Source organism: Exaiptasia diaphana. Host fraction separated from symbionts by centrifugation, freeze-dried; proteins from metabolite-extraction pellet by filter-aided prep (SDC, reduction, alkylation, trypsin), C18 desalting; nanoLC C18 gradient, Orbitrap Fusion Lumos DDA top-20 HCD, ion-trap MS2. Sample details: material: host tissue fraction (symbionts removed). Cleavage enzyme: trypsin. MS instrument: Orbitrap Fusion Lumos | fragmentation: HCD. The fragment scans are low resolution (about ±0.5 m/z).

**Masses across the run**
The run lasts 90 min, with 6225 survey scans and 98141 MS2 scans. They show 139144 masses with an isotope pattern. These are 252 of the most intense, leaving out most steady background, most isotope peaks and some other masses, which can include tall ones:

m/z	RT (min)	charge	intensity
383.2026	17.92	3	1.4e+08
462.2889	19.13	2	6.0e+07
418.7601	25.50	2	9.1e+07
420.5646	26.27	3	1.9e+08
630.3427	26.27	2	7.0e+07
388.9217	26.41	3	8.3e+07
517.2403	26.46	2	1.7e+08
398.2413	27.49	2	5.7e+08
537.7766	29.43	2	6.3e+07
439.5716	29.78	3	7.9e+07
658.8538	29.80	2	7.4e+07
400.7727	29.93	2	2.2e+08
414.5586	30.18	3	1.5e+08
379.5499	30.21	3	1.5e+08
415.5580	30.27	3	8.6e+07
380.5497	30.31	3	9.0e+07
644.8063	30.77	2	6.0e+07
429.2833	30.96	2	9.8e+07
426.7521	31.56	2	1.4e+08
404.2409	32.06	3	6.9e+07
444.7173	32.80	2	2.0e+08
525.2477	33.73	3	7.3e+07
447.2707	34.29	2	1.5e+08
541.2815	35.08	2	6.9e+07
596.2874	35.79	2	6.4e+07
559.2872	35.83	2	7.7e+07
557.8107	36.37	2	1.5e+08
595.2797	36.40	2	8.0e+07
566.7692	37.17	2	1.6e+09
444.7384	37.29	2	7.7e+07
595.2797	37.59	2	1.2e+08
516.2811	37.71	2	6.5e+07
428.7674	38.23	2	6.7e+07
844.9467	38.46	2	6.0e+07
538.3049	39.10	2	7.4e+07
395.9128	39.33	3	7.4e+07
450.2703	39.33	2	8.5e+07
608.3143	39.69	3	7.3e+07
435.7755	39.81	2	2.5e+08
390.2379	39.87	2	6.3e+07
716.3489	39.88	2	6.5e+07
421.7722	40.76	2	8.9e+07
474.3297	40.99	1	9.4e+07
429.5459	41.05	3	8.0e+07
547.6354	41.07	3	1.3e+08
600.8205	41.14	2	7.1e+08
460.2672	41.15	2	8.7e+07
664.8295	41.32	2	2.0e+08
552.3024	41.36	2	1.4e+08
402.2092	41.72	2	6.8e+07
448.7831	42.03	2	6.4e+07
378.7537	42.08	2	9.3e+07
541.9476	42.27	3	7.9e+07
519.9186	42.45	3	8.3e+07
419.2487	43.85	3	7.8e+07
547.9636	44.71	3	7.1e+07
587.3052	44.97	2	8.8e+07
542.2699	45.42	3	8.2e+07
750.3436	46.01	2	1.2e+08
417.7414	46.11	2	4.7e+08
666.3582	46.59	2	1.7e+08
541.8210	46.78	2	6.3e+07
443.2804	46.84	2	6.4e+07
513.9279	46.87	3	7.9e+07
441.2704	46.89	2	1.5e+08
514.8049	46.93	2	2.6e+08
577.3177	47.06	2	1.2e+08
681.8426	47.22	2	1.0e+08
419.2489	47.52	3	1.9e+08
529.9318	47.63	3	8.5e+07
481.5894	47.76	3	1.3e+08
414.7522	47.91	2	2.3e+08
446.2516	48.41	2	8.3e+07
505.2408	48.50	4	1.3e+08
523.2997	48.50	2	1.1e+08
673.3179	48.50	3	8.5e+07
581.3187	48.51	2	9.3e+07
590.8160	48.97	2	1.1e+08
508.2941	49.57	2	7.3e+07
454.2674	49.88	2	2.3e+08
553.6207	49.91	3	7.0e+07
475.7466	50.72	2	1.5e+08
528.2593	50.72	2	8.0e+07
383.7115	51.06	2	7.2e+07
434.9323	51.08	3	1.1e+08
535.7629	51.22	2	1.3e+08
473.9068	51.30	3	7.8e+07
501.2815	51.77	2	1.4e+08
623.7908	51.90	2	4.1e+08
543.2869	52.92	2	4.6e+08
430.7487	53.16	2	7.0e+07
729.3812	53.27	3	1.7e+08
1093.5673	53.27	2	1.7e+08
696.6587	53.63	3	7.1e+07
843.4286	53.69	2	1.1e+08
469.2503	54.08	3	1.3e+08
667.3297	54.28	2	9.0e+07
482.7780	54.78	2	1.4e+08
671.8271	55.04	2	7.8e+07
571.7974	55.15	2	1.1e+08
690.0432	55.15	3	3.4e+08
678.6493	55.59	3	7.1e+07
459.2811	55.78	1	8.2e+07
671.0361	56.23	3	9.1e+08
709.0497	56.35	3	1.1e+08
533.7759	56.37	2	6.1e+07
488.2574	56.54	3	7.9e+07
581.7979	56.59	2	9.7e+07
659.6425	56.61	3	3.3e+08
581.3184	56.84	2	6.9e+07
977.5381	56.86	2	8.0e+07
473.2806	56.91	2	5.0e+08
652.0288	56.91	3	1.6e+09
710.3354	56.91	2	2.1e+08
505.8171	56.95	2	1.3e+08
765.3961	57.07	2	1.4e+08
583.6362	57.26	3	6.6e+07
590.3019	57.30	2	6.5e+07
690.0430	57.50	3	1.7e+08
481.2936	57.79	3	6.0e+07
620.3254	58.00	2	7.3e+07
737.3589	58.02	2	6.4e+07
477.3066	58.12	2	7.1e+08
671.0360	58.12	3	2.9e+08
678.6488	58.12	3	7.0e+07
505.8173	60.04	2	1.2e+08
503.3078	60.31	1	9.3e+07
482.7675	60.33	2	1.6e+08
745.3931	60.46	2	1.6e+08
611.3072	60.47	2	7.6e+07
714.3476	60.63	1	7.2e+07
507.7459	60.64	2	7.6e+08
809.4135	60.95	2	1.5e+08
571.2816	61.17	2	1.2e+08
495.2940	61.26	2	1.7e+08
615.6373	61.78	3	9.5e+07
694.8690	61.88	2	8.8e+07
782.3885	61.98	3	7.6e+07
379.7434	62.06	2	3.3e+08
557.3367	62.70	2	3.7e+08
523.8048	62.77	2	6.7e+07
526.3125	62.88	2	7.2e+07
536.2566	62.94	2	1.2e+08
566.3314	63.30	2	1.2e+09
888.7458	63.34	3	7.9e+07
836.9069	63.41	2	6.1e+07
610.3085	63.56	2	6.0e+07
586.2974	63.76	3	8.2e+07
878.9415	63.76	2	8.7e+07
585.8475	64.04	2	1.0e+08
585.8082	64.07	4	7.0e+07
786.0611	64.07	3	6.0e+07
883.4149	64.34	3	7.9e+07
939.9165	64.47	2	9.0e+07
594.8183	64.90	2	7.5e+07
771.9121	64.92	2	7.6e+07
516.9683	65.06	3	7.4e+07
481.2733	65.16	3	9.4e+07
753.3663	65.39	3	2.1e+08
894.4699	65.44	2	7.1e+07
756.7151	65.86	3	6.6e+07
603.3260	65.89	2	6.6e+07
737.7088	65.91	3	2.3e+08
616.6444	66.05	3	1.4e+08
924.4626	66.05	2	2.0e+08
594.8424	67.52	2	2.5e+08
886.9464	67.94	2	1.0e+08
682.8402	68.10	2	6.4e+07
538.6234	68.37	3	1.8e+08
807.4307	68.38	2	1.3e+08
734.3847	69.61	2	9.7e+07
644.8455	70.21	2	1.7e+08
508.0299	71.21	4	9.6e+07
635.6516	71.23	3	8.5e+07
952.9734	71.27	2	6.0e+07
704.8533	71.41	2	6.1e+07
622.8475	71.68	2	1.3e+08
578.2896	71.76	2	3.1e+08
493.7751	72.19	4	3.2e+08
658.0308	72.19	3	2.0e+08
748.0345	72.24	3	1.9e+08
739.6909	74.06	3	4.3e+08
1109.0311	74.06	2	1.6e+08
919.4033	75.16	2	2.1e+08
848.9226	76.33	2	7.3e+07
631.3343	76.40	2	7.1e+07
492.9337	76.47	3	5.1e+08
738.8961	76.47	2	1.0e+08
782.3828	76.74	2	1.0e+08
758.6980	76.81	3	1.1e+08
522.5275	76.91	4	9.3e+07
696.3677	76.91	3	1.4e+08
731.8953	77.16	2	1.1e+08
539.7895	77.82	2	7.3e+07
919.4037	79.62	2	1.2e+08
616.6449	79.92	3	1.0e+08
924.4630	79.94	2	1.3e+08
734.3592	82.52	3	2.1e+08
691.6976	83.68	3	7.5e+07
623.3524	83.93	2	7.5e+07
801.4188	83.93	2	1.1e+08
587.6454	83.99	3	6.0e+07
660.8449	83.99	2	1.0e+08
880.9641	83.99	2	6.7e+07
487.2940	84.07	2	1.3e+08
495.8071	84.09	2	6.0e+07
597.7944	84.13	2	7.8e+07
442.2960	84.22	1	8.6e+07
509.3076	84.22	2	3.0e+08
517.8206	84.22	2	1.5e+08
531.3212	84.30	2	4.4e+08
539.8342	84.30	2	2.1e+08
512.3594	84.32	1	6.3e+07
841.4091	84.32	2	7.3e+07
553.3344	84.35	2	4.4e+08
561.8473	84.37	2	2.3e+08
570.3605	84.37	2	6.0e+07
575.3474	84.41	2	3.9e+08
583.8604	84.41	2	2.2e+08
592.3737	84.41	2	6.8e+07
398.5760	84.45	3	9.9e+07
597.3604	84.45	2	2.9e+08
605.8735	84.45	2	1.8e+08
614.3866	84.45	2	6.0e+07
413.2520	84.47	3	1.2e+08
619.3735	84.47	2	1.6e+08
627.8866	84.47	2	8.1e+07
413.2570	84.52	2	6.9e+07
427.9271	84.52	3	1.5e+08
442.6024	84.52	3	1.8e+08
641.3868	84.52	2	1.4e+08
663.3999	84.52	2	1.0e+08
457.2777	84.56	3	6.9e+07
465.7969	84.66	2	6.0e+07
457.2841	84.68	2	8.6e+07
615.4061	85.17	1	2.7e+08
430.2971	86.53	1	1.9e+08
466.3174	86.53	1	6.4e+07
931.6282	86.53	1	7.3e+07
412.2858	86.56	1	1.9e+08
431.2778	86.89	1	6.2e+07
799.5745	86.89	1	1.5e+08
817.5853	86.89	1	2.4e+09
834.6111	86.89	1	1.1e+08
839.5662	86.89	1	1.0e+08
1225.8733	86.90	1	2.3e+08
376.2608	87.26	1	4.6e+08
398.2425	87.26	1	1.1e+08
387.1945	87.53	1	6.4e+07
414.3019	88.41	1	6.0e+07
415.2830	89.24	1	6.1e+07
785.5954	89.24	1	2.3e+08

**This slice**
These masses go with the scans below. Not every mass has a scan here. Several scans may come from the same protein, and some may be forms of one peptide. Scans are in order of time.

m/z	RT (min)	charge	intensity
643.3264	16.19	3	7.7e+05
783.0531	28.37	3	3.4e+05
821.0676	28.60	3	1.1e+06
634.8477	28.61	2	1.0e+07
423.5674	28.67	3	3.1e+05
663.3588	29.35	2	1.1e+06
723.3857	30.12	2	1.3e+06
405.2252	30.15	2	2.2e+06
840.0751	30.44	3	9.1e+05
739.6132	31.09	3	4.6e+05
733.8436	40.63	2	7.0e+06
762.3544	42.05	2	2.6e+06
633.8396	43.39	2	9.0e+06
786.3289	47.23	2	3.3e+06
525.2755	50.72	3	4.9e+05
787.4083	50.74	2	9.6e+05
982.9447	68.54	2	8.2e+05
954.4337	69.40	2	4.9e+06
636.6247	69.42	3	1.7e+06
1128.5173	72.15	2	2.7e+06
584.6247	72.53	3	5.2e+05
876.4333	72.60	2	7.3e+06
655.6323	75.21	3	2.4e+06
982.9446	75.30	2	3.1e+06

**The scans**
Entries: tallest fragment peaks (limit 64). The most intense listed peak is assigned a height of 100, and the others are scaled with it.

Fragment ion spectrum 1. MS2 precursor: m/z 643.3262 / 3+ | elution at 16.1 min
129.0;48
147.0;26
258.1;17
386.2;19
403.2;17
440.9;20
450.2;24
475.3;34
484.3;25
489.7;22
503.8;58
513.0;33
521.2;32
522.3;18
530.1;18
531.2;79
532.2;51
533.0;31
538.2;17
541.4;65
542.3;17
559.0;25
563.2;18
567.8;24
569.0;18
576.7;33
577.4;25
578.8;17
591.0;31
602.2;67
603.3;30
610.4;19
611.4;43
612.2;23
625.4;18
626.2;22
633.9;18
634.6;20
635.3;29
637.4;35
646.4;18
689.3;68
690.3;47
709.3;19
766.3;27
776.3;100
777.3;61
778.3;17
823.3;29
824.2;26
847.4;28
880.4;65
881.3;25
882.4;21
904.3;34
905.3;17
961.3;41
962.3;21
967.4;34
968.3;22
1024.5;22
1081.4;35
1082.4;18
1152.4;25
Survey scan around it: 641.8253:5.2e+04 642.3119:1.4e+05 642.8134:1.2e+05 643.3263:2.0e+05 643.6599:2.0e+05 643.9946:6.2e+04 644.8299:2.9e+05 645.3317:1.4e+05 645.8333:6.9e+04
Candidate peptides:
1. RPPVASTGGGSGGASSAGAQQK (0.99)
Fragment matches:
ion	m/z
a1 or y1-H2O	129.0
y1	147.0
y3	403.2
b10(2+)	440.9
b4	450.2
b11-H2O(2+)	475.3
b11(2+)	484.3
b12-H2O(2+)	503.8
b12(2+)	513.0
b5	521.2
y5	531.2
b13(2+)	541.4
b14-H2O(2+)	567.8
b14(2+)	576.7
y6	602.2
y6 iso1	603.3
y15(2+)	610.4
b15-H2O(2+)	611.4
precursor-H2O(3+)	637.4
y7	689.3
b7	709.3
b8	766.3
y8	776.3
y8 iso1	777.3
b9	823.3
y9	847.4
b10	880.4
b10 iso1	881.3
y10	904.3
y10 iso1	905.3
y11	961.3
y11 iso1	962.3
b11	967.4
b11 iso1	968.3
b12	1024.5
b13	1081.4
b13 iso1	1082.4
b14	1152.4

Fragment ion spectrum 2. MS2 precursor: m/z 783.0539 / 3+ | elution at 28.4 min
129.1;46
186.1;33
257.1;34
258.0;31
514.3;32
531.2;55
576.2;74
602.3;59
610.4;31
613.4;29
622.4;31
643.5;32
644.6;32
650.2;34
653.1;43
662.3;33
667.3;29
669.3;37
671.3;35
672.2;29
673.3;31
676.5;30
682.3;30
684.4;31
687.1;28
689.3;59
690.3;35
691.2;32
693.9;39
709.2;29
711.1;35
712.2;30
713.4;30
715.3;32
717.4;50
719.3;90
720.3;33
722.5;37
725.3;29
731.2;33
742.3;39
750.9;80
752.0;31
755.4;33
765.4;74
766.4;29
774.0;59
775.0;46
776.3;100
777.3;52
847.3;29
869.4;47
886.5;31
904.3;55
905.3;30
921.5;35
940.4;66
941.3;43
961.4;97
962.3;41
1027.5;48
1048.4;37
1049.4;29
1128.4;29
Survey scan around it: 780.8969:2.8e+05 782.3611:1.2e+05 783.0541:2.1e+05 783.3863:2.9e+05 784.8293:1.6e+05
Compared with scan 1, the neutral mass is about 419.18 Da heavier. The peaks in common include that scan's y5, y6, y7, y8, y9, y10, y11 and y15(2+). Moved by the same mass, divided by the ion's charge: that scan's b4 to 869.4 (b9 here), b5 to 940.4 (b10 here), b7 to 1128.4 (b12 here), b10(2+) to 650.2 (b15(2+) here), b11(2+) to 693.9 (b16(2+) here).
Candidate peptides:
1. GGAAYRPPVASTGGGSGGASSAGAQQK (0.99)
Fragment matches:
ion	m/z
b3	186.1
b4	257.1
b11(2+)	514.3
y5	531.2
b6	576.2
y6	602.3
y15(2+)	610.4
y22(3+)	643.5
b15(2+)	650.2
b7	673.3
y7	689.3
y7 iso1	690.3
b16(2+)	693.9
b17(2+)	722.5
b18(2+)	750.9
y8	776.3
y8 iso1	777.3
y9	847.3
b9	869.4
y21(2+)	886.5
y10	904.3
y10 iso1	905.3
b10	940.4
b10 iso1	941.3
y11	961.4
y11 iso1	962.3
b11	1027.5
y12	1048.4
y12 iso1	1049.4
b12	1128.4

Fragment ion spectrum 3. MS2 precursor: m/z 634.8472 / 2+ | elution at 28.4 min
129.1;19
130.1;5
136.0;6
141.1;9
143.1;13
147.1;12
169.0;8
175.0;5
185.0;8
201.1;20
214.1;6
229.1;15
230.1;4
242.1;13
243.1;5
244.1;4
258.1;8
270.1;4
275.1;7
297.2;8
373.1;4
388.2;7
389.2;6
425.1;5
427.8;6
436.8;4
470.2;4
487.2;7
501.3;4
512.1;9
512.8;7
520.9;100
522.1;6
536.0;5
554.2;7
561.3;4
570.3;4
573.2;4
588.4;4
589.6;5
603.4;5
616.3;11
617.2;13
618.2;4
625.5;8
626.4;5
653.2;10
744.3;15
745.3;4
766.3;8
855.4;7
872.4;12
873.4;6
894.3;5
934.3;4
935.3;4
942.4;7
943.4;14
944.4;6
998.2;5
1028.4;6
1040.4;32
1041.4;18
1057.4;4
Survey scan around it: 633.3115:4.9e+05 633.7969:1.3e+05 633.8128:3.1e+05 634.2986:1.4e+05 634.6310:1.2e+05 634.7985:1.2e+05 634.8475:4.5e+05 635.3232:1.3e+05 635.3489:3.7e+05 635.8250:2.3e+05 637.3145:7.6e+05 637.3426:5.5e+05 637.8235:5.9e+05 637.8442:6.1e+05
Candidate peptides:
1. VEPAQQEVIQK (0.99)
Fragment matches:
ion	m/z
y1-H2O	129.1
y1	147.1
a2	201.1
b2	229.1
y2-NH3	258.1
y2	275.1
y3	388.2
y7(2+)	436.8
y4-NH3	470.2
y4	487.2
y9(2+)	520.9
y5	616.3
b6	653.2
y6	744.3
y6 iso1	745.3
y7-NH3	855.4
y7	872.4
y7 iso1	873.4
y8	943.4
y8 iso1	944.4
y9	1040.4
y9 iso1	1041.4

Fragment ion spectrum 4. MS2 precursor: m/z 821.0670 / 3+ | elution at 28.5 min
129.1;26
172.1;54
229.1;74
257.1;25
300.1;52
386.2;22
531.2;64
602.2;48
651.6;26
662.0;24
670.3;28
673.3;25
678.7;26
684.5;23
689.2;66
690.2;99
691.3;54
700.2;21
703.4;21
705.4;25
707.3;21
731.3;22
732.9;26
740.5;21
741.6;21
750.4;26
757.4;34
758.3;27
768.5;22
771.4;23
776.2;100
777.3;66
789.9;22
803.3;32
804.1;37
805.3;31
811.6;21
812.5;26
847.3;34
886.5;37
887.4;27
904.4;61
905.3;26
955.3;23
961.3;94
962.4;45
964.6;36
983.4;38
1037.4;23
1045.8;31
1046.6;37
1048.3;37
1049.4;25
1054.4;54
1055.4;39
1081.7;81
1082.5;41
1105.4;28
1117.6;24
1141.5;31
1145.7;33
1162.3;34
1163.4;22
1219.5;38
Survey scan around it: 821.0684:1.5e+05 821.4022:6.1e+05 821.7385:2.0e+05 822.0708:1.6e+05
Compared with scan 2, the neutral mass is about 114.04 Da heavier. The peaks in common include that scan's y6, y7, y8, y9, y10, y11, y12 and y21(2+). Shifted by that mass: scan 2's b3 to 300.1 (b4 here), b6 to 690.2 (b7 here), b9 to 983.4 (b10 here), b10 to 1054.4 (b11 here), b11 to 1141.5 (b12 here).
Candidate peptides:
1. NGGAAYRPPVASTGGGSGGASSAGAQQK (0.99)
Fragment matches:
ion	m/z
b2	172.1
b3	229.1
y2-H2O	257.1
b4	300.1
y3-NH3	386.2
y5	531.2
y6	602.2
b15(2+)	678.7
y7	689.2
b7	690.2
b7 iso1	691.3
b16(2+)	707.3
y18-NH3(2+) or y18-H2O(2+)	731.3
y8	776.2
y9	847.3
y21(2+)	886.5
y10	904.4
y10 iso1	905.3
y11	961.3
y11 iso1	962.4
y22(2+)	964.6
b10	983.4
y23(2+)	1045.8
y12	1048.3
y12 iso1	1049.4
b11	1054.4
b11 iso1	1055.4
y24(2+)	1081.7
y13	1105.4
b12	1141.5
y26(2+)	1145.7
y14	1162.3
y14 iso1	1163.4
y15	1219.5

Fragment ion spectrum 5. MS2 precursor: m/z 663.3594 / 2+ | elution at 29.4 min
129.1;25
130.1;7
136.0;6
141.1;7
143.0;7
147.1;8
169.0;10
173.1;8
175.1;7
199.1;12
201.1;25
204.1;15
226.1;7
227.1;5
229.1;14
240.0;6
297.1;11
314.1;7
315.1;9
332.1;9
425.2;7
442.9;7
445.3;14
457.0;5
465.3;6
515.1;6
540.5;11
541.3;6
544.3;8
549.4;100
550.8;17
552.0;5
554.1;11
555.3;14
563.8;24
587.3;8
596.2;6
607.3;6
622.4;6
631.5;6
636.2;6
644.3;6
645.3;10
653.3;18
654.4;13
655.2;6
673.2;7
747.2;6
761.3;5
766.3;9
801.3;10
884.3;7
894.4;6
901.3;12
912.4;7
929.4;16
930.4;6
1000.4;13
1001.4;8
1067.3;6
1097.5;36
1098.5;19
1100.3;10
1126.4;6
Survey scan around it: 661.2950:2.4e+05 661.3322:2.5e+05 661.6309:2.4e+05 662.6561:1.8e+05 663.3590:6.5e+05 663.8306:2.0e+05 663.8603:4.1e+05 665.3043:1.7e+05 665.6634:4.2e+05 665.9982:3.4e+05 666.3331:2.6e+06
Candidate peptides: no reliable match

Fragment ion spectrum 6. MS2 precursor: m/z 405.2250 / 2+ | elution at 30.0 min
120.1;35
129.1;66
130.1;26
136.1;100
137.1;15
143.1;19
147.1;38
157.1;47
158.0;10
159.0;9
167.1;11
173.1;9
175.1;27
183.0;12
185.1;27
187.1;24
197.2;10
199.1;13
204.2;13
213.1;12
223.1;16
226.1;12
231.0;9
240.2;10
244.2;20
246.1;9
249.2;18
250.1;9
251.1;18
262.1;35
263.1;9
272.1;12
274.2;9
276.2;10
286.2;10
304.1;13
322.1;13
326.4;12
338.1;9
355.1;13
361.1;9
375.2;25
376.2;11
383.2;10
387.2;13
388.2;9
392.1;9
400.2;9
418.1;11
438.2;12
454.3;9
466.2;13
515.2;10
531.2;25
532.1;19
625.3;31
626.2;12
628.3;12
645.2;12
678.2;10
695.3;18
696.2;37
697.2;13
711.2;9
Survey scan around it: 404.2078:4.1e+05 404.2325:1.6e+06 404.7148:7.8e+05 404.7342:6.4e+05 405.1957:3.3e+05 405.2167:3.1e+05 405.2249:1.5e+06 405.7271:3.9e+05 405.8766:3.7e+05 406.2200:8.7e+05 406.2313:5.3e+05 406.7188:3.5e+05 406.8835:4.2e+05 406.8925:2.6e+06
Candidate peptides:
1. LASYLDK (0.90)
Fragment matches:
ion	m/z
y1-H2O	129.1
imm Y	136.1
y1	147.1
a2	157.1
b2-H2O	167.1
b2	185.1
a3	244.2
y2	262.1
b3	272.1
y3	375.2
y5	625.3
y5 iso1	626.2
y6	696.2
y6 iso1	697.2

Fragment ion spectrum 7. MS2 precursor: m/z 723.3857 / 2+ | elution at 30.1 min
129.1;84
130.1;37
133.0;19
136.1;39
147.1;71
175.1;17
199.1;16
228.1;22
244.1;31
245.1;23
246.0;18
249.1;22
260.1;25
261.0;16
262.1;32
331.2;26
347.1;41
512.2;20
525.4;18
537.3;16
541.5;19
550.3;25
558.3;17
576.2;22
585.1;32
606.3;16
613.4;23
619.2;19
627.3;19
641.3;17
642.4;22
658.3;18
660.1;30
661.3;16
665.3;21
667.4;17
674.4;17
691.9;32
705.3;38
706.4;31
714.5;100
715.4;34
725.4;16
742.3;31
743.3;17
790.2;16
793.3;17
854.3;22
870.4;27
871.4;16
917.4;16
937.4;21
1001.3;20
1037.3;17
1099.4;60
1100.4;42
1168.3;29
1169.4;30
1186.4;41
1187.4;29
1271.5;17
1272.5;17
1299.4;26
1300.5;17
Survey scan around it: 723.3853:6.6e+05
Candidate peptides:
1. IRELTEQNDSLK (0.99)
Fragment matches:
ion	m/z
y1-H2O	129.1
y1	147.1
y2	260.1
y3	347.1
b4	512.2
b9(2+)	550.3
y5	576.2
precursor-H2O(2+)	714.5
b6	742.3
b6 iso1	743.3
b7	870.4
b7 iso1	871.4
b9	1099.4
b9 iso1	1100.4
b10-NH3	1169.4
b10	1186.4
b10 iso1	1187.4
b11	1299.4
b11 iso1	1300.5

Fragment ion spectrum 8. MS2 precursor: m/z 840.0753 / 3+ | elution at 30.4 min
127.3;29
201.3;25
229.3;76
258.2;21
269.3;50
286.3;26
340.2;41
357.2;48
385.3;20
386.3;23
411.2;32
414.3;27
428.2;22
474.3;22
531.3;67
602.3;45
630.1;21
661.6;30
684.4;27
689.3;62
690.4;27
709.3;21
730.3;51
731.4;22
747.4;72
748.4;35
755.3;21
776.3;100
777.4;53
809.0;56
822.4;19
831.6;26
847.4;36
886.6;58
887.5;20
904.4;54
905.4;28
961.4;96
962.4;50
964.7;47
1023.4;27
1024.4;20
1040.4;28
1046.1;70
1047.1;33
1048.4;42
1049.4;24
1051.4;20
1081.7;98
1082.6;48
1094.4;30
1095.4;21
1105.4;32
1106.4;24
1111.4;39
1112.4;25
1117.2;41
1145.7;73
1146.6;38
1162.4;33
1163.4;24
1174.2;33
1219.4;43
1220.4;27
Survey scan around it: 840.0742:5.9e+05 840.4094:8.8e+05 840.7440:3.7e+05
Candidate peptides:
1. [Carbamidomethyl]-NGGAAYRPPVASTGGGSGGASSAGAQQK (0.35)
Fragment matches:
ion	m/z
b2	229.3
y2-NH3 or a3	258.2
b3	286.3
b4	357.2
y3-H2O	385.3
y3-NH3	386.3
b5	428.2
y4	474.3
y5	531.3
y6	602.3
y7	689.3
y7 iso1	690.4
b7	747.4
b7 iso1	748.4
y8	776.3
y8 iso1	777.4
y9	847.4
y21(2+)	886.6
y10	904.4
y10 iso1	905.4
y11	961.4
y11 iso1	962.4
y22(2+)	964.7
b10-NH3 or b24(2+)	1023.4
b10	1040.4
y23(2+)	1046.1
y12	1048.4
y12 iso1	1049.4
y24(2+)	1081.7
y13	1105.4
y13 iso1	1106.4
b11	1111.4
b11 iso1	1112.4
y25(2+)	1117.2
y26(2+)	1145.7
y14	1162.4
y14 iso1	1163.4
y27(2+)	1174.2
y15	1219.4
y15 iso1	1220.4

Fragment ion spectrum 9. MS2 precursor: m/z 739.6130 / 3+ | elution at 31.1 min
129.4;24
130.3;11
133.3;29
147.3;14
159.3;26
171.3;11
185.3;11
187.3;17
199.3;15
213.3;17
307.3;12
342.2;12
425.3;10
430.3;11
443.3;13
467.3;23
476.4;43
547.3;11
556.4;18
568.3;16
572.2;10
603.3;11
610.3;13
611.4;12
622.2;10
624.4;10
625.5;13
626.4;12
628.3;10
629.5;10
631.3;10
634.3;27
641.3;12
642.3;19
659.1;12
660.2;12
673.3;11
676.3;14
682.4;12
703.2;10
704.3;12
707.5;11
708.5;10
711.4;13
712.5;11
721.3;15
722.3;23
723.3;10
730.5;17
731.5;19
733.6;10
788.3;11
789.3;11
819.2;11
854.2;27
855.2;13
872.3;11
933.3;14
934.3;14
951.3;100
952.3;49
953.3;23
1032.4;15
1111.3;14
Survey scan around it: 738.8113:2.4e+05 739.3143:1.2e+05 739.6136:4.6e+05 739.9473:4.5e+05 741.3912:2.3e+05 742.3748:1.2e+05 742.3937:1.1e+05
Candidate peptides:
1. SVTC[Carbamidomethyl]PDETSEC[Carbamidomethyl]PDGNTC[Carbamidomethyl]C[Carbamidomethyl]K (0.99)
Fragment matches:
ion	m/z
y1	147.3
b2	187.3
y2	307.3
b4-H2O	430.3
y3	467.3
y8(2+)	476.4
y9(2+)	556.4
y4	568.3
b6-H2O	642.3
b6	660.2
y5	682.4
y6-H2O	721.3
y6-NH3	722.3
y6-NH3 iso1	723.3
y7	854.2
y7 iso1	855.2
y8	951.3
y8 iso1	952.3
y9	1111.3

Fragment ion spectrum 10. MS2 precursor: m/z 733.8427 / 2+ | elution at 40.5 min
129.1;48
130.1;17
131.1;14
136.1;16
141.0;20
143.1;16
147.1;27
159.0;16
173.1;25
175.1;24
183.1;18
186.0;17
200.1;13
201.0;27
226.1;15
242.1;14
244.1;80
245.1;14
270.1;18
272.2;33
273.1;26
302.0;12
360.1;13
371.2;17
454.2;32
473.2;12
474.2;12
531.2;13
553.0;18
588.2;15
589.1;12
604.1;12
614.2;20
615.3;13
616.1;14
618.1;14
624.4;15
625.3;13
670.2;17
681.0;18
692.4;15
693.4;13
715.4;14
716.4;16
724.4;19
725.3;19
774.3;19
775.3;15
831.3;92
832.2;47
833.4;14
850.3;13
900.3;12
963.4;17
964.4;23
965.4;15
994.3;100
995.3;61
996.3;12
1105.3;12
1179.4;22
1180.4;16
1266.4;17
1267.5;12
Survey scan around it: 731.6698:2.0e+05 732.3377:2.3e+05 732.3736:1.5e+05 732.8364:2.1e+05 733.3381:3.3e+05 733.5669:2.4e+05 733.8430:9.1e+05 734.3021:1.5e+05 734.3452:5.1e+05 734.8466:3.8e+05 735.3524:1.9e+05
Candidate peptides:
1. LSSGQYGC[Carbamidomethyl]C[Carbamidomethyl]PLPK (0.99)
Fragment matches:
ion	m/z
y1-H2O	129.1
imm Y	136.1
y1	147.1
a2	173.1
b2-H2O	183.1
b2	201.0
y2-H2O	226.1
y2	244.1
b3-H2O	270.1
y4	454.2
b5	473.2
y5	614.2
b6-H2O	618.1
y6	774.3
y7	831.3
y7 iso1	832.2
y8	994.3
y8 iso1	995.3
y10	1179.4
y10 iso1	1180.4
y11	1266.4
y11 iso1	1267.5

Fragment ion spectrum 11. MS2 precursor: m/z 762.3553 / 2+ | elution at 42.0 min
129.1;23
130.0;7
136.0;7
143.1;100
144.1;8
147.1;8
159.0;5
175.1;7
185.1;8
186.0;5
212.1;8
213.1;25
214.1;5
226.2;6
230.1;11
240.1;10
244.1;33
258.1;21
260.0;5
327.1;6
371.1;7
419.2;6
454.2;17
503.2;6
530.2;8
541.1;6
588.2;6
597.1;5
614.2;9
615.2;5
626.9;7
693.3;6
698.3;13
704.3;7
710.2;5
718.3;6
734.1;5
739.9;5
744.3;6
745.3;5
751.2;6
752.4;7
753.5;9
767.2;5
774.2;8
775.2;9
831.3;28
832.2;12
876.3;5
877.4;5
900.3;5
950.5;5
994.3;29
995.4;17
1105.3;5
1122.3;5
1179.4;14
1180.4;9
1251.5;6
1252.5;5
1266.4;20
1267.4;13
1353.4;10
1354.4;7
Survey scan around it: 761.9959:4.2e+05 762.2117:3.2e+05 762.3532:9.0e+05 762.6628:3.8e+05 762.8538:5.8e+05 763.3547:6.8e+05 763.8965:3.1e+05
Against scan 10, the neutral mass is about 57.03 Da heavier. Shared peaks include that scan's y2, y4, y5, y6, y7, y8, y10 and y11. Moved by the same mass: scan 10's b2 to 258.1, b5 to 530.2.
Candidate peptides:
1. [Carbamidomethyl]-LSSGQYGC[Carbamidomethyl]C[Carbamidomethyl]PLPK (0.80)
Fragment matches:
ion	m/z
y1-H2O	129.1
imm Y	136.0
a1	143.1
y1	147.1
y2-H2O	226.2
a2	230.1
b2-H2O	240.1
y2	244.1
b2	258.1
b3-H2O	327.1
y4	454.2
b5	530.2
y5-NH3	597.1
y5	614.2
b6	693.3
precursor-H2O(2+)	753.5
y6	774.2
y7	831.3
y7 iso1	832.2
y8	994.3
y8 iso1	995.4
y9-NH3	1105.3
y9	1122.3
y10	1179.4
y10 iso1	1180.4
y11	1266.4
y11 iso1	1267.4
y12	1353.4
y12 iso1	1354.4

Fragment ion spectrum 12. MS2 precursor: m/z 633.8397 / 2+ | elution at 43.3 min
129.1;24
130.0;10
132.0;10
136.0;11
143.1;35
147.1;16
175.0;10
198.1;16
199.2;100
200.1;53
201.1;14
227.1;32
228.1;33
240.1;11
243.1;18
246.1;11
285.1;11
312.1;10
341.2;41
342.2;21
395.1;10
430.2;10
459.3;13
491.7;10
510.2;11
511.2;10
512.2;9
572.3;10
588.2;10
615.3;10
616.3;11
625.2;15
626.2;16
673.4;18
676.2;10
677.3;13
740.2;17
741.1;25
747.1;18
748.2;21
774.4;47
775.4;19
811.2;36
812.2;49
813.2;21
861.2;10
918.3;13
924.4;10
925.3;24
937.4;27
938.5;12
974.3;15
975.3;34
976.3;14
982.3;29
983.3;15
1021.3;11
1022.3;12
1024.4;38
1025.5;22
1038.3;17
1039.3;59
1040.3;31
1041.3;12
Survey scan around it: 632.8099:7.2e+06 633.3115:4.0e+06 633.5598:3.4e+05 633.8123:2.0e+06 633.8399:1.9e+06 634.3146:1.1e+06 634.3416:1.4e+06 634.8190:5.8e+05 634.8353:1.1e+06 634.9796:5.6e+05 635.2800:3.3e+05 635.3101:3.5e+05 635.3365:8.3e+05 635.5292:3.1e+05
Candidate peptides:
1. GGQSYTTLNVVK (0.99)
Fragment matches:
ion	m/z
y1-H2O	129.1
imm Y	136.0
y1	147.1
y2-H2O	228.1
b3	243.1
y2	246.1
b4-H2O	312.1
y4	459.3
y5	572.3
y6	673.4
b7-H2O	677.3
y7	774.4
y7 iso1	775.4
y8	937.4
y8 iso1	938.5
b10	1021.3
y9	1024.4
y9 iso1	1025.5

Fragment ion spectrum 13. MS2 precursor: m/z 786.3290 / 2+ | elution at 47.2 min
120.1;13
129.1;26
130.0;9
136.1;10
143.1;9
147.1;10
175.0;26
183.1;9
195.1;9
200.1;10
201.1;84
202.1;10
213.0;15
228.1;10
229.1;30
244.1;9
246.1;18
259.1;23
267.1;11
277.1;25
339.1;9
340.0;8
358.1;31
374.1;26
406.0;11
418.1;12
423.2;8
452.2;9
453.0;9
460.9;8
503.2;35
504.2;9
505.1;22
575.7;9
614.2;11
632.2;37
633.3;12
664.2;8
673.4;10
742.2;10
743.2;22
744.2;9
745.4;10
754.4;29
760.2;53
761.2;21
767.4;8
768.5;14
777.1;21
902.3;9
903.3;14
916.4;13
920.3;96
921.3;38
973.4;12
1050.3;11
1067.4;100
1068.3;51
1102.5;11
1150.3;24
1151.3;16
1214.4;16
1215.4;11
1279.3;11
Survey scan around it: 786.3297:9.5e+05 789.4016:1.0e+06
Candidate peptides:
1. DIEM[Oxidation]FC[Carbamidomethyl]QEEQAR (0.99)
Fragment matches:
ion	m/z
imm F	120.1
y1	175.0
a2	201.1
y2-H2O	228.1
b2 or y2-NH3	229.1
y2	246.1
b3	358.1
y3	374.1
y7(2+)	460.9
y4	503.2
y4 iso1	504.2
b4	505.1
y5-H2O	614.2
y5	632.2
y5 iso1	633.3
y6-NH3	743.2
y6-NH3 iso1	744.2
y6	760.2
y6 iso1	761.2
y7-H2O	902.3
y7-NH3	903.3
y7	920.3
y7 iso1	921.3
y8-NH3	1050.3
y8	1067.4
y8 iso1	1068.3
y9	1214.4
y9 iso1	1215.4

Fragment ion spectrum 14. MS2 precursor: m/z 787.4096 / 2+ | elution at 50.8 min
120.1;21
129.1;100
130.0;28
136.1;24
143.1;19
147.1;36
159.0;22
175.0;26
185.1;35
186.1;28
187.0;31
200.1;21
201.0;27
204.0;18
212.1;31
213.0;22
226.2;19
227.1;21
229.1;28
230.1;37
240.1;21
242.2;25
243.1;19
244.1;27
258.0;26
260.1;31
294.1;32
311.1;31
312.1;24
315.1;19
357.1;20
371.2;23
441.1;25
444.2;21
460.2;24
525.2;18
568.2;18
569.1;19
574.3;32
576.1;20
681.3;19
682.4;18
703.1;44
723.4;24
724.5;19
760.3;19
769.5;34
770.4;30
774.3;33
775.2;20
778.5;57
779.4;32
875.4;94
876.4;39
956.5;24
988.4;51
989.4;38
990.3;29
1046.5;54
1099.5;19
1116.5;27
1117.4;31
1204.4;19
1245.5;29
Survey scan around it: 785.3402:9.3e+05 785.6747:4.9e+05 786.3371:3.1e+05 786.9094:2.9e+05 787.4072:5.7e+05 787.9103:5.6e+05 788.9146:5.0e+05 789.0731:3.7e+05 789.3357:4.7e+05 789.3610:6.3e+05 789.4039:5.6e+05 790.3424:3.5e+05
Candidate peptides:
1. QTVEQLTAENAELK (0.99)
Fragment matches:
ion	m/z
y1-H2O	129.1
y1	147.1
b2-H2O	212.1
b2	230.1
y2-H2O	242.2
y2	260.1
b3-H2O	311.1
y3-H2O	371.2
b4-NH3	441.1
y4	460.2
b5-H2O	568.2
b5-NH3	569.1
y5	574.3
b6-H2O	681.3
y6	703.1
y13(2+)	723.4
y7	774.3
y7 iso1	775.2
precursor-H2O(2+)	778.5
y8	875.4
y8 iso1	876.4
y9	988.4
y9 iso1	989.4
y10-NH3	1099.5
y10	1116.5
y11	1245.5

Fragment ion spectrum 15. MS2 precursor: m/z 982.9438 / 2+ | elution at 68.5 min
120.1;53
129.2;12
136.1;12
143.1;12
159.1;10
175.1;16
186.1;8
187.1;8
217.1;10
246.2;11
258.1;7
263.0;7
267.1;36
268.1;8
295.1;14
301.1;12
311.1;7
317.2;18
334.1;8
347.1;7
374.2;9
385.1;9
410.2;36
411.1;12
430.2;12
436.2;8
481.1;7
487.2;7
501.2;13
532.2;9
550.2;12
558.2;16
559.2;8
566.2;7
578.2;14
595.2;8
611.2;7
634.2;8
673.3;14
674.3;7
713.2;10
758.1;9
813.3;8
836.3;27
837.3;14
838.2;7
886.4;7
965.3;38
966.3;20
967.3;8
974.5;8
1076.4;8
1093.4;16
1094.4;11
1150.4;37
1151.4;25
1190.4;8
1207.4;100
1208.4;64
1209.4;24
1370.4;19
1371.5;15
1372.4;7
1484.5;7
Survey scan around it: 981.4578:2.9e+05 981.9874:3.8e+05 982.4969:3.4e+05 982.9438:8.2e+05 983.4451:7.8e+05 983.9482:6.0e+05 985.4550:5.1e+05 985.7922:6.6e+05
Candidate peptides:
1. FFDANYGGQEYD[Carbamidomethyl]ALAAR (0.70)
Fragment matches:
ion	m/z
imm Y	136.1
y1	175.1
y2	246.2
a2	267.1
b2	295.1
y3	317.2
b3	410.2
b3 iso1	411.1
y4	430.2
b4	481.1
y5	501.2
b5-NH3	578.2
b5	595.2
y6	673.3
y6 iso1	674.3
b6	758.1
y7	836.3
y7 iso1	837.3
y8	965.3
y8 iso1	966.3
y9-NH3	1076.4
y9	1093.4
y9 iso1	1094.4
y10	1150.4
y10 iso1	1151.4
y11-NH3	1190.4
y11	1207.4
y11 iso1	1208.4
y12	1370.4
y12 iso1	1371.5
y13	1484.5

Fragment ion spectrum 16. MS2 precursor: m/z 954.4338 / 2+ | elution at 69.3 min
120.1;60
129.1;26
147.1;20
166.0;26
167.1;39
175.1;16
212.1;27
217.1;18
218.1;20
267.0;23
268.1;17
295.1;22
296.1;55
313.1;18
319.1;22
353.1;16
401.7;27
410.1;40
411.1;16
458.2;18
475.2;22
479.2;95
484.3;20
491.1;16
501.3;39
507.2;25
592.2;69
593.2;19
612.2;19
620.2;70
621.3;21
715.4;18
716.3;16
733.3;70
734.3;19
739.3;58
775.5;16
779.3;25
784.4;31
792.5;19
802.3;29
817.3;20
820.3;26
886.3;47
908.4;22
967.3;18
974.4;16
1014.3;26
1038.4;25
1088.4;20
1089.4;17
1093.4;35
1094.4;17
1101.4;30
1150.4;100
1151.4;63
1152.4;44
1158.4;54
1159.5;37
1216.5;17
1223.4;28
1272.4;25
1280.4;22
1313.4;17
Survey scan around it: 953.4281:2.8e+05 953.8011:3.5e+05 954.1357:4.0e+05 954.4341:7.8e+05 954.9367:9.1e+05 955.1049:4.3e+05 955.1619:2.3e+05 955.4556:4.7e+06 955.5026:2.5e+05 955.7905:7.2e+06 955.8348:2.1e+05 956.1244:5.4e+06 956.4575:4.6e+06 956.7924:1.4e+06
Candidate peptides:
1. FFDANYGGQEYDALAAR (0.99)
Fragment matches:
ion	m/z
y1	175.1
a2	267.0
b2	295.1
b3	410.1
y5-NH3	484.3
y5	501.3
y7	779.3
y8	908.4
y10	1093.4
y10 iso1	1094.4
y11	1150.4
y11 iso1	1151.4
y12	1313.4

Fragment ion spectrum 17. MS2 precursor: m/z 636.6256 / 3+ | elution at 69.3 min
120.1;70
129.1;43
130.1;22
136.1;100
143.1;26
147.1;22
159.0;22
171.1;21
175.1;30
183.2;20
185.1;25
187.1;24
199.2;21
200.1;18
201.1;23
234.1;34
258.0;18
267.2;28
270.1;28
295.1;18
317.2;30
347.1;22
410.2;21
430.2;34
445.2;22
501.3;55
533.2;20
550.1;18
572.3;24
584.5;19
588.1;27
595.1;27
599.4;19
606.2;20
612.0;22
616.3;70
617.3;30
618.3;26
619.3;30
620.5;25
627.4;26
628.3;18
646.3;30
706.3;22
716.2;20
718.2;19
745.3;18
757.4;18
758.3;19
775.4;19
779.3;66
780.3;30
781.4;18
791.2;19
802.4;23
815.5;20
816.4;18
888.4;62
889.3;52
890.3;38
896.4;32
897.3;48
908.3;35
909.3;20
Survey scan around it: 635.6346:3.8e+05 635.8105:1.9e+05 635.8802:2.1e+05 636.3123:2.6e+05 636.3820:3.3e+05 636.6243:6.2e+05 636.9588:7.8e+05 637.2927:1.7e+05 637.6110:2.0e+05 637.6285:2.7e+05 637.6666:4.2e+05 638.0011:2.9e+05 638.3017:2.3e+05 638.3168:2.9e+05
The same neutral mass as scan 16, at another charge and at about the same time. Shared peaks include scan 16's b2, b3, y1, y5, y7 and y8.
Candidate peptides:
1. FFDANYGGQEYDALAAR (0.99)
Fragment matches:
ion	m/z
imm F	120.1
imm Y	136.1
y3(2+)	159.0
y1	175.1
a2	267.2
b2	295.1
y3	317.2
b3	410.2
y4	430.2
y5	501.3
b5	595.1
y6	616.3
y6 iso1	617.3
b6	758.3
y7	779.3
y7 iso1	780.3
y8	908.3
y8 iso1	909.3

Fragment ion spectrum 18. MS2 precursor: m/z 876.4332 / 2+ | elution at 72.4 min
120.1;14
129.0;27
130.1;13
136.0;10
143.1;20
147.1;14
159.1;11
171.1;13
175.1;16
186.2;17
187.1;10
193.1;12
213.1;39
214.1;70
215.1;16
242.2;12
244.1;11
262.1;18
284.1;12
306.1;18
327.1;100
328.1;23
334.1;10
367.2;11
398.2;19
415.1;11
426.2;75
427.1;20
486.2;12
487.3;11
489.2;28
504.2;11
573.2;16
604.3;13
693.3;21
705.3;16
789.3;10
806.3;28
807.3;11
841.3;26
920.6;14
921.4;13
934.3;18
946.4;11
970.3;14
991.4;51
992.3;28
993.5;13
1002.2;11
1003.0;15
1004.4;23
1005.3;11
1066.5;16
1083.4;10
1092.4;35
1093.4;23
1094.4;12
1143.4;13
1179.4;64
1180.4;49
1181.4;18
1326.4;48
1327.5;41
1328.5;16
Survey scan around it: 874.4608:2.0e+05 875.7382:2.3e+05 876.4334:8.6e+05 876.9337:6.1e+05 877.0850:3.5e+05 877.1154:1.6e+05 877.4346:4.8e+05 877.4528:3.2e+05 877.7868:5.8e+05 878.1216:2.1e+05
Candidate peptides:
1. [Acetyl]-AVNVFSTGQTTDNLSR (0.99)
Fragment matches:
ion	m/z
imm F	120.1
y1	175.1
b2	213.1
y2-H2O	244.1
y2	262.1
b3	327.1
a4	398.2
b4	426.2
b4 iso1	427.1
y4	489.2
b5	573.2
y5	604.3
y6	705.3
y7-NH3	789.3
y7	806.3
y7 iso1	807.3
y8	934.3
b9	946.4
y9	991.4
y9 iso1	992.3
y10	1092.4
y10 iso1	1093.4
y11	1179.4
y11 iso1	1180.4
y12	1326.4
y12 iso1	1327.5

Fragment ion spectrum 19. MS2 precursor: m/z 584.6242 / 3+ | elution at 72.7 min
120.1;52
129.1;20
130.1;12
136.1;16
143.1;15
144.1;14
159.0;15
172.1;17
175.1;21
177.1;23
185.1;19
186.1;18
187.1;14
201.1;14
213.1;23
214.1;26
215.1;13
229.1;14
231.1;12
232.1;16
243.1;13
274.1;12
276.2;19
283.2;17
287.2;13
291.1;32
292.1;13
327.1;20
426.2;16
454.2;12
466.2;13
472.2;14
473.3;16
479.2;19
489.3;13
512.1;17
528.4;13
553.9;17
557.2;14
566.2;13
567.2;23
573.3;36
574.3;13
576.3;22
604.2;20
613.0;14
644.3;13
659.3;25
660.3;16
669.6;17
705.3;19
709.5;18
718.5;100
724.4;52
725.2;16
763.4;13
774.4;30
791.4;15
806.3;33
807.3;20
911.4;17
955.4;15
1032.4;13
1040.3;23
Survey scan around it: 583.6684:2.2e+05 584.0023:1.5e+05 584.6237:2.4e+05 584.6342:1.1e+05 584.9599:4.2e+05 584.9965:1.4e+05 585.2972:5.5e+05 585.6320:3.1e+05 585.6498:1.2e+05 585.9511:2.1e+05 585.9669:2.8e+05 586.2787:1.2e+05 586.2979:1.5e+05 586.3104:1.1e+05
Same neutral mass as scan 18, in a different charge state and at about the same time. The peaks in common include that scan's b3, b4, b5, y1, y4, y5, y6 and y7.
Candidate peptides:
1. [Acetyl]-AVNVFSTGQTTDNLSR (0.99)
Fragment matches:
ion	m/z
imm F	120.1
y1	175.1
a2	185.1
b2	213.1
b3	327.1
b4	426.2
y4-NH3	472.2
y4	489.3
b5	573.3
b5 iso1	574.3
y5	604.2
y6	705.3
y7	806.3
y7 iso1	807.3

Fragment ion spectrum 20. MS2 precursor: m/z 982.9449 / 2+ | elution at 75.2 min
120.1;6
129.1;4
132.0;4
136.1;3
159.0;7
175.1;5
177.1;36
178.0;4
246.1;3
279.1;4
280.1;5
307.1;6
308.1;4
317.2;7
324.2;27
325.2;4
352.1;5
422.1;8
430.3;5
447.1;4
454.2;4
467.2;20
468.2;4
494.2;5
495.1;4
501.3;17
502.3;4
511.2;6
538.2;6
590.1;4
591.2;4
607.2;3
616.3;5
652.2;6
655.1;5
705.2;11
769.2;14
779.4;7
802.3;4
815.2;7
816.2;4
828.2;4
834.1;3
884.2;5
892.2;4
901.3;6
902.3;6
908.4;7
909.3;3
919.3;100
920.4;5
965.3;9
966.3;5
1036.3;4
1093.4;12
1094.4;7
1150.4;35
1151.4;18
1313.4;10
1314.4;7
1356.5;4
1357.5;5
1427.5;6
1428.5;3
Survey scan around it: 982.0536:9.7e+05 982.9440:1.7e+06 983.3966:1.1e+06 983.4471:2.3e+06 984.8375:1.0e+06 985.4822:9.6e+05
Relative to scan 17, the neutral mass is about 57.02 Da heavier. The peaks in common include scan 17's y1, y3, y4, y5, y6, y7 and y8. Moved by the same mass: scan 17's b2 to 352.1, b3 to 467.2, b5 to 652.2, b6 to 815.2.
Candidate peptides:
1. [Carbamidomethyl]-FFDANYGGQEYDALAAR (0.70)
Fragment matches:
ion	m/z
imm F	120.1
imm Y	136.1
y1	175.1
a1	177.1
y2	246.1
y3	317.2
a2	324.2
b2	352.1
y4	430.3
b3	467.2
b3 iso1	468.2
y5	501.3
y5 iso1	502.3
b4	538.2
y6	616.3
b5	652.2
y13-H2O(2+)	705.2
y7	779.4
b6	815.2
b6 iso1	816.2
a8	901.3
y8	908.4
y8 iso1	909.3
y9	1036.3
y10	1093.4
y10 iso1	1094.4
y11	1150.4
y11 iso1	1151.4
y12	1313.4
y12 iso1	1314.4
y13	1427.5
y13 iso1	1428.5

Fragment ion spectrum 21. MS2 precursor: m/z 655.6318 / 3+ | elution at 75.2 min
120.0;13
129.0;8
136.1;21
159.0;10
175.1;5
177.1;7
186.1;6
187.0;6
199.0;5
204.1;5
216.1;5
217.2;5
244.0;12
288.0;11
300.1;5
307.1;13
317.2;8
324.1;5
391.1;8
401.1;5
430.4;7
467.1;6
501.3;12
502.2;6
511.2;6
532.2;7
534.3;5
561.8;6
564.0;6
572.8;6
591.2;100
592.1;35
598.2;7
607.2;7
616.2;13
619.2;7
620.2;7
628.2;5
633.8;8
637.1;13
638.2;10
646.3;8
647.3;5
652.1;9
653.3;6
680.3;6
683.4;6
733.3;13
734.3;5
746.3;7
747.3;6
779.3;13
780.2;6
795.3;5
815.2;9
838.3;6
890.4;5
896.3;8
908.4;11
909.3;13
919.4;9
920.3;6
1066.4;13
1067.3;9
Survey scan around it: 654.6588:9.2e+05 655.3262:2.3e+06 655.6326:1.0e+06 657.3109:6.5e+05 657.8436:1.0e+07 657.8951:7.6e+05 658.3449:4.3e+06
Relative to scan 17, the neutral mass is about 57.02 Da heavier. Shared peaks include that scan's y1, y3, y3(2+), y5, y6, y7 and y8. Shifted by that mass: that scan's b3 to 467.1, b5 to 652.1, b6 to 815.2.
Candidate peptides:
1. [Carbamidomethyl]-FFDANYGGQEYDALAAR (0.60)
2. FFD[Carbamidomethyl]ANYGGQEYDALAAR (0.15)
Localization is not certain.
Fragment matches (top candidate):
ion	m/z
imm F	120.0
imm Y	136.1
y3(2+)	159.0
y1	175.1
a1	177.1
y3-NH3	300.1
y3	317.2
a2	324.1
b3	467.1
y5	501.3
y6	616.2
b5	652.1
y7	779.3
y7 iso1	780.2
b6	815.2
b16(2+)	896.3
y8	908.4

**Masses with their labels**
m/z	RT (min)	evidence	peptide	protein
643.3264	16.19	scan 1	RPPVASTGGGSGGASSAGAQQK	Microtubule-associated protein RP/EB family member 1 (A0A913XAP4)
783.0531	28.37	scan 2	GGAAYRPPVASTGGGSGGASSAGAQQK	Microtubule-associated protein RP/EB family member 1 (A0A913XAP4)
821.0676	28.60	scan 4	NGGAAYRPPVASTGGGSGGASSAGAQQK	Microtubule-associated protein RP/EB family member 1 (A0A913XAP4)
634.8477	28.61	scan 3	VEPAQQEVIQK	Microtubule-associated protein RP/EB family member 1 (A0A913XAP4)
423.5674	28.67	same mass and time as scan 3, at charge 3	VEPAQQEVIQK	Microtubule-associated protein RP/EB family member 1 (A0A913XAP4)
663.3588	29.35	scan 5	not assigned	-
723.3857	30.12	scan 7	IRELTEQNDSLK	Microtubule-associated protein RP/EB family member 1 (A0A913XAP4)
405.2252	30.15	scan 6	LASYLDK	KRT10 of Homo sapiens (or a close relative), a contaminant
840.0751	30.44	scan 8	[Carbamidomethyl]-NGGAAYRPPVASTGGGSGGASSAGAQQK (only a guess)	Microtubule-associated protein RP/EB family member 1 (A0A913XAP4), if the peptide is right
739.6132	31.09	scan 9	SVTC[Carbamidomethyl]PDETSEC[Carbamidomethyl]PDGNTC[Carbamidomethyl]C[Carbamidomethyl]K	Granulins domain-containing protein (A0A913XMX2)
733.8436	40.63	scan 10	LSSGQYGC[Carbamidomethyl]C[Carbamidomethyl]PLPK	Granulins domain-containing protein (A0A913XMX2)
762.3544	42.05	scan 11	[Carbamidomethyl]-LSSGQYGC[Carbamidomethyl]C[Carbamidomethyl]PLPK (uncertain)	Granulins domain-containing protein (A0A913XMX2), if the peptide is right
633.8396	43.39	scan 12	GGQSYTTLNVVK	Microtubule-associated protein RP/EB family member 1 (A0A913XAP4)
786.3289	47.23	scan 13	DIEM[Oxidation]FC[Carbamidomethyl]QEEQAR	Microtubule-associated protein RP/EB family member 1 (A0A913XAP4)
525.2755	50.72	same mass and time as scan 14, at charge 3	QTVEQLTAENAELK	c-Myc-binding protein (A0A913WXM0)
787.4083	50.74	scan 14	QTVEQLTAENAELK	c-Myc-binding protein (A0A913WXM0)
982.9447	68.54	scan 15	FFDANYGGQEYD[Carbamidomethyl]ALAAR (uncertain)	Microtubule-associated protein RP/EB family member 1 (A0A913XAP4), if the peptide is right
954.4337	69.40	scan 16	FFDANYGGQEYDALAAR	Microtubule-associated protein RP/EB family member 1 (A0A913XAP4)
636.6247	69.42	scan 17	FFDANYGGQEYDALAAR	Microtubule-associated protein RP/EB family member 1 (A0A913XAP4)
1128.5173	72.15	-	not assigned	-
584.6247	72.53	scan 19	[Acetyl]-AVNVFSTGQTTDNLSR	Microtubule-associated protein RP/EB family member 1 (A0A913XAP4)
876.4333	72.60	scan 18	[Acetyl]-AVNVFSTGQTTDNLSR	Microtubule-associated protein RP/EB family member 1 (A0A913XAP4)
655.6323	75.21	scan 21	[Carbamidomethyl]-FFDANYGGQEYDALAAR (uncertain)	Microtubule-associated protein RP/EB family member 1 (A0A913XAP4), if the peptide is right
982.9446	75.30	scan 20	[Carbamidomethyl]-FFDANYGGQEYDALAAR (uncertain)	Microtubule-associated protein RP/EB family member 1 (A0A913XAP4), if the peptide is right

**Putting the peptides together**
- Scans 1, 2, 3, 4, 7, 12, 13, 16, 17, 18 and 19: 9 peptides of Microtubule-associated protein RP/EB family member 1 (A0A913XAP4). These scans cover residues 2-17, 114-142, 176-203, 207-218 and 237-259 of its 290 residues. Scans 8, 15, 20 and 21 may belong here too.
- Scans 9 and 10: 2 peptides of Granulins domain-containing protein (A0A913XMX2). These scans cover residues 115-127 and 246-264 of its 631 residues. Scan 11 may belong here too.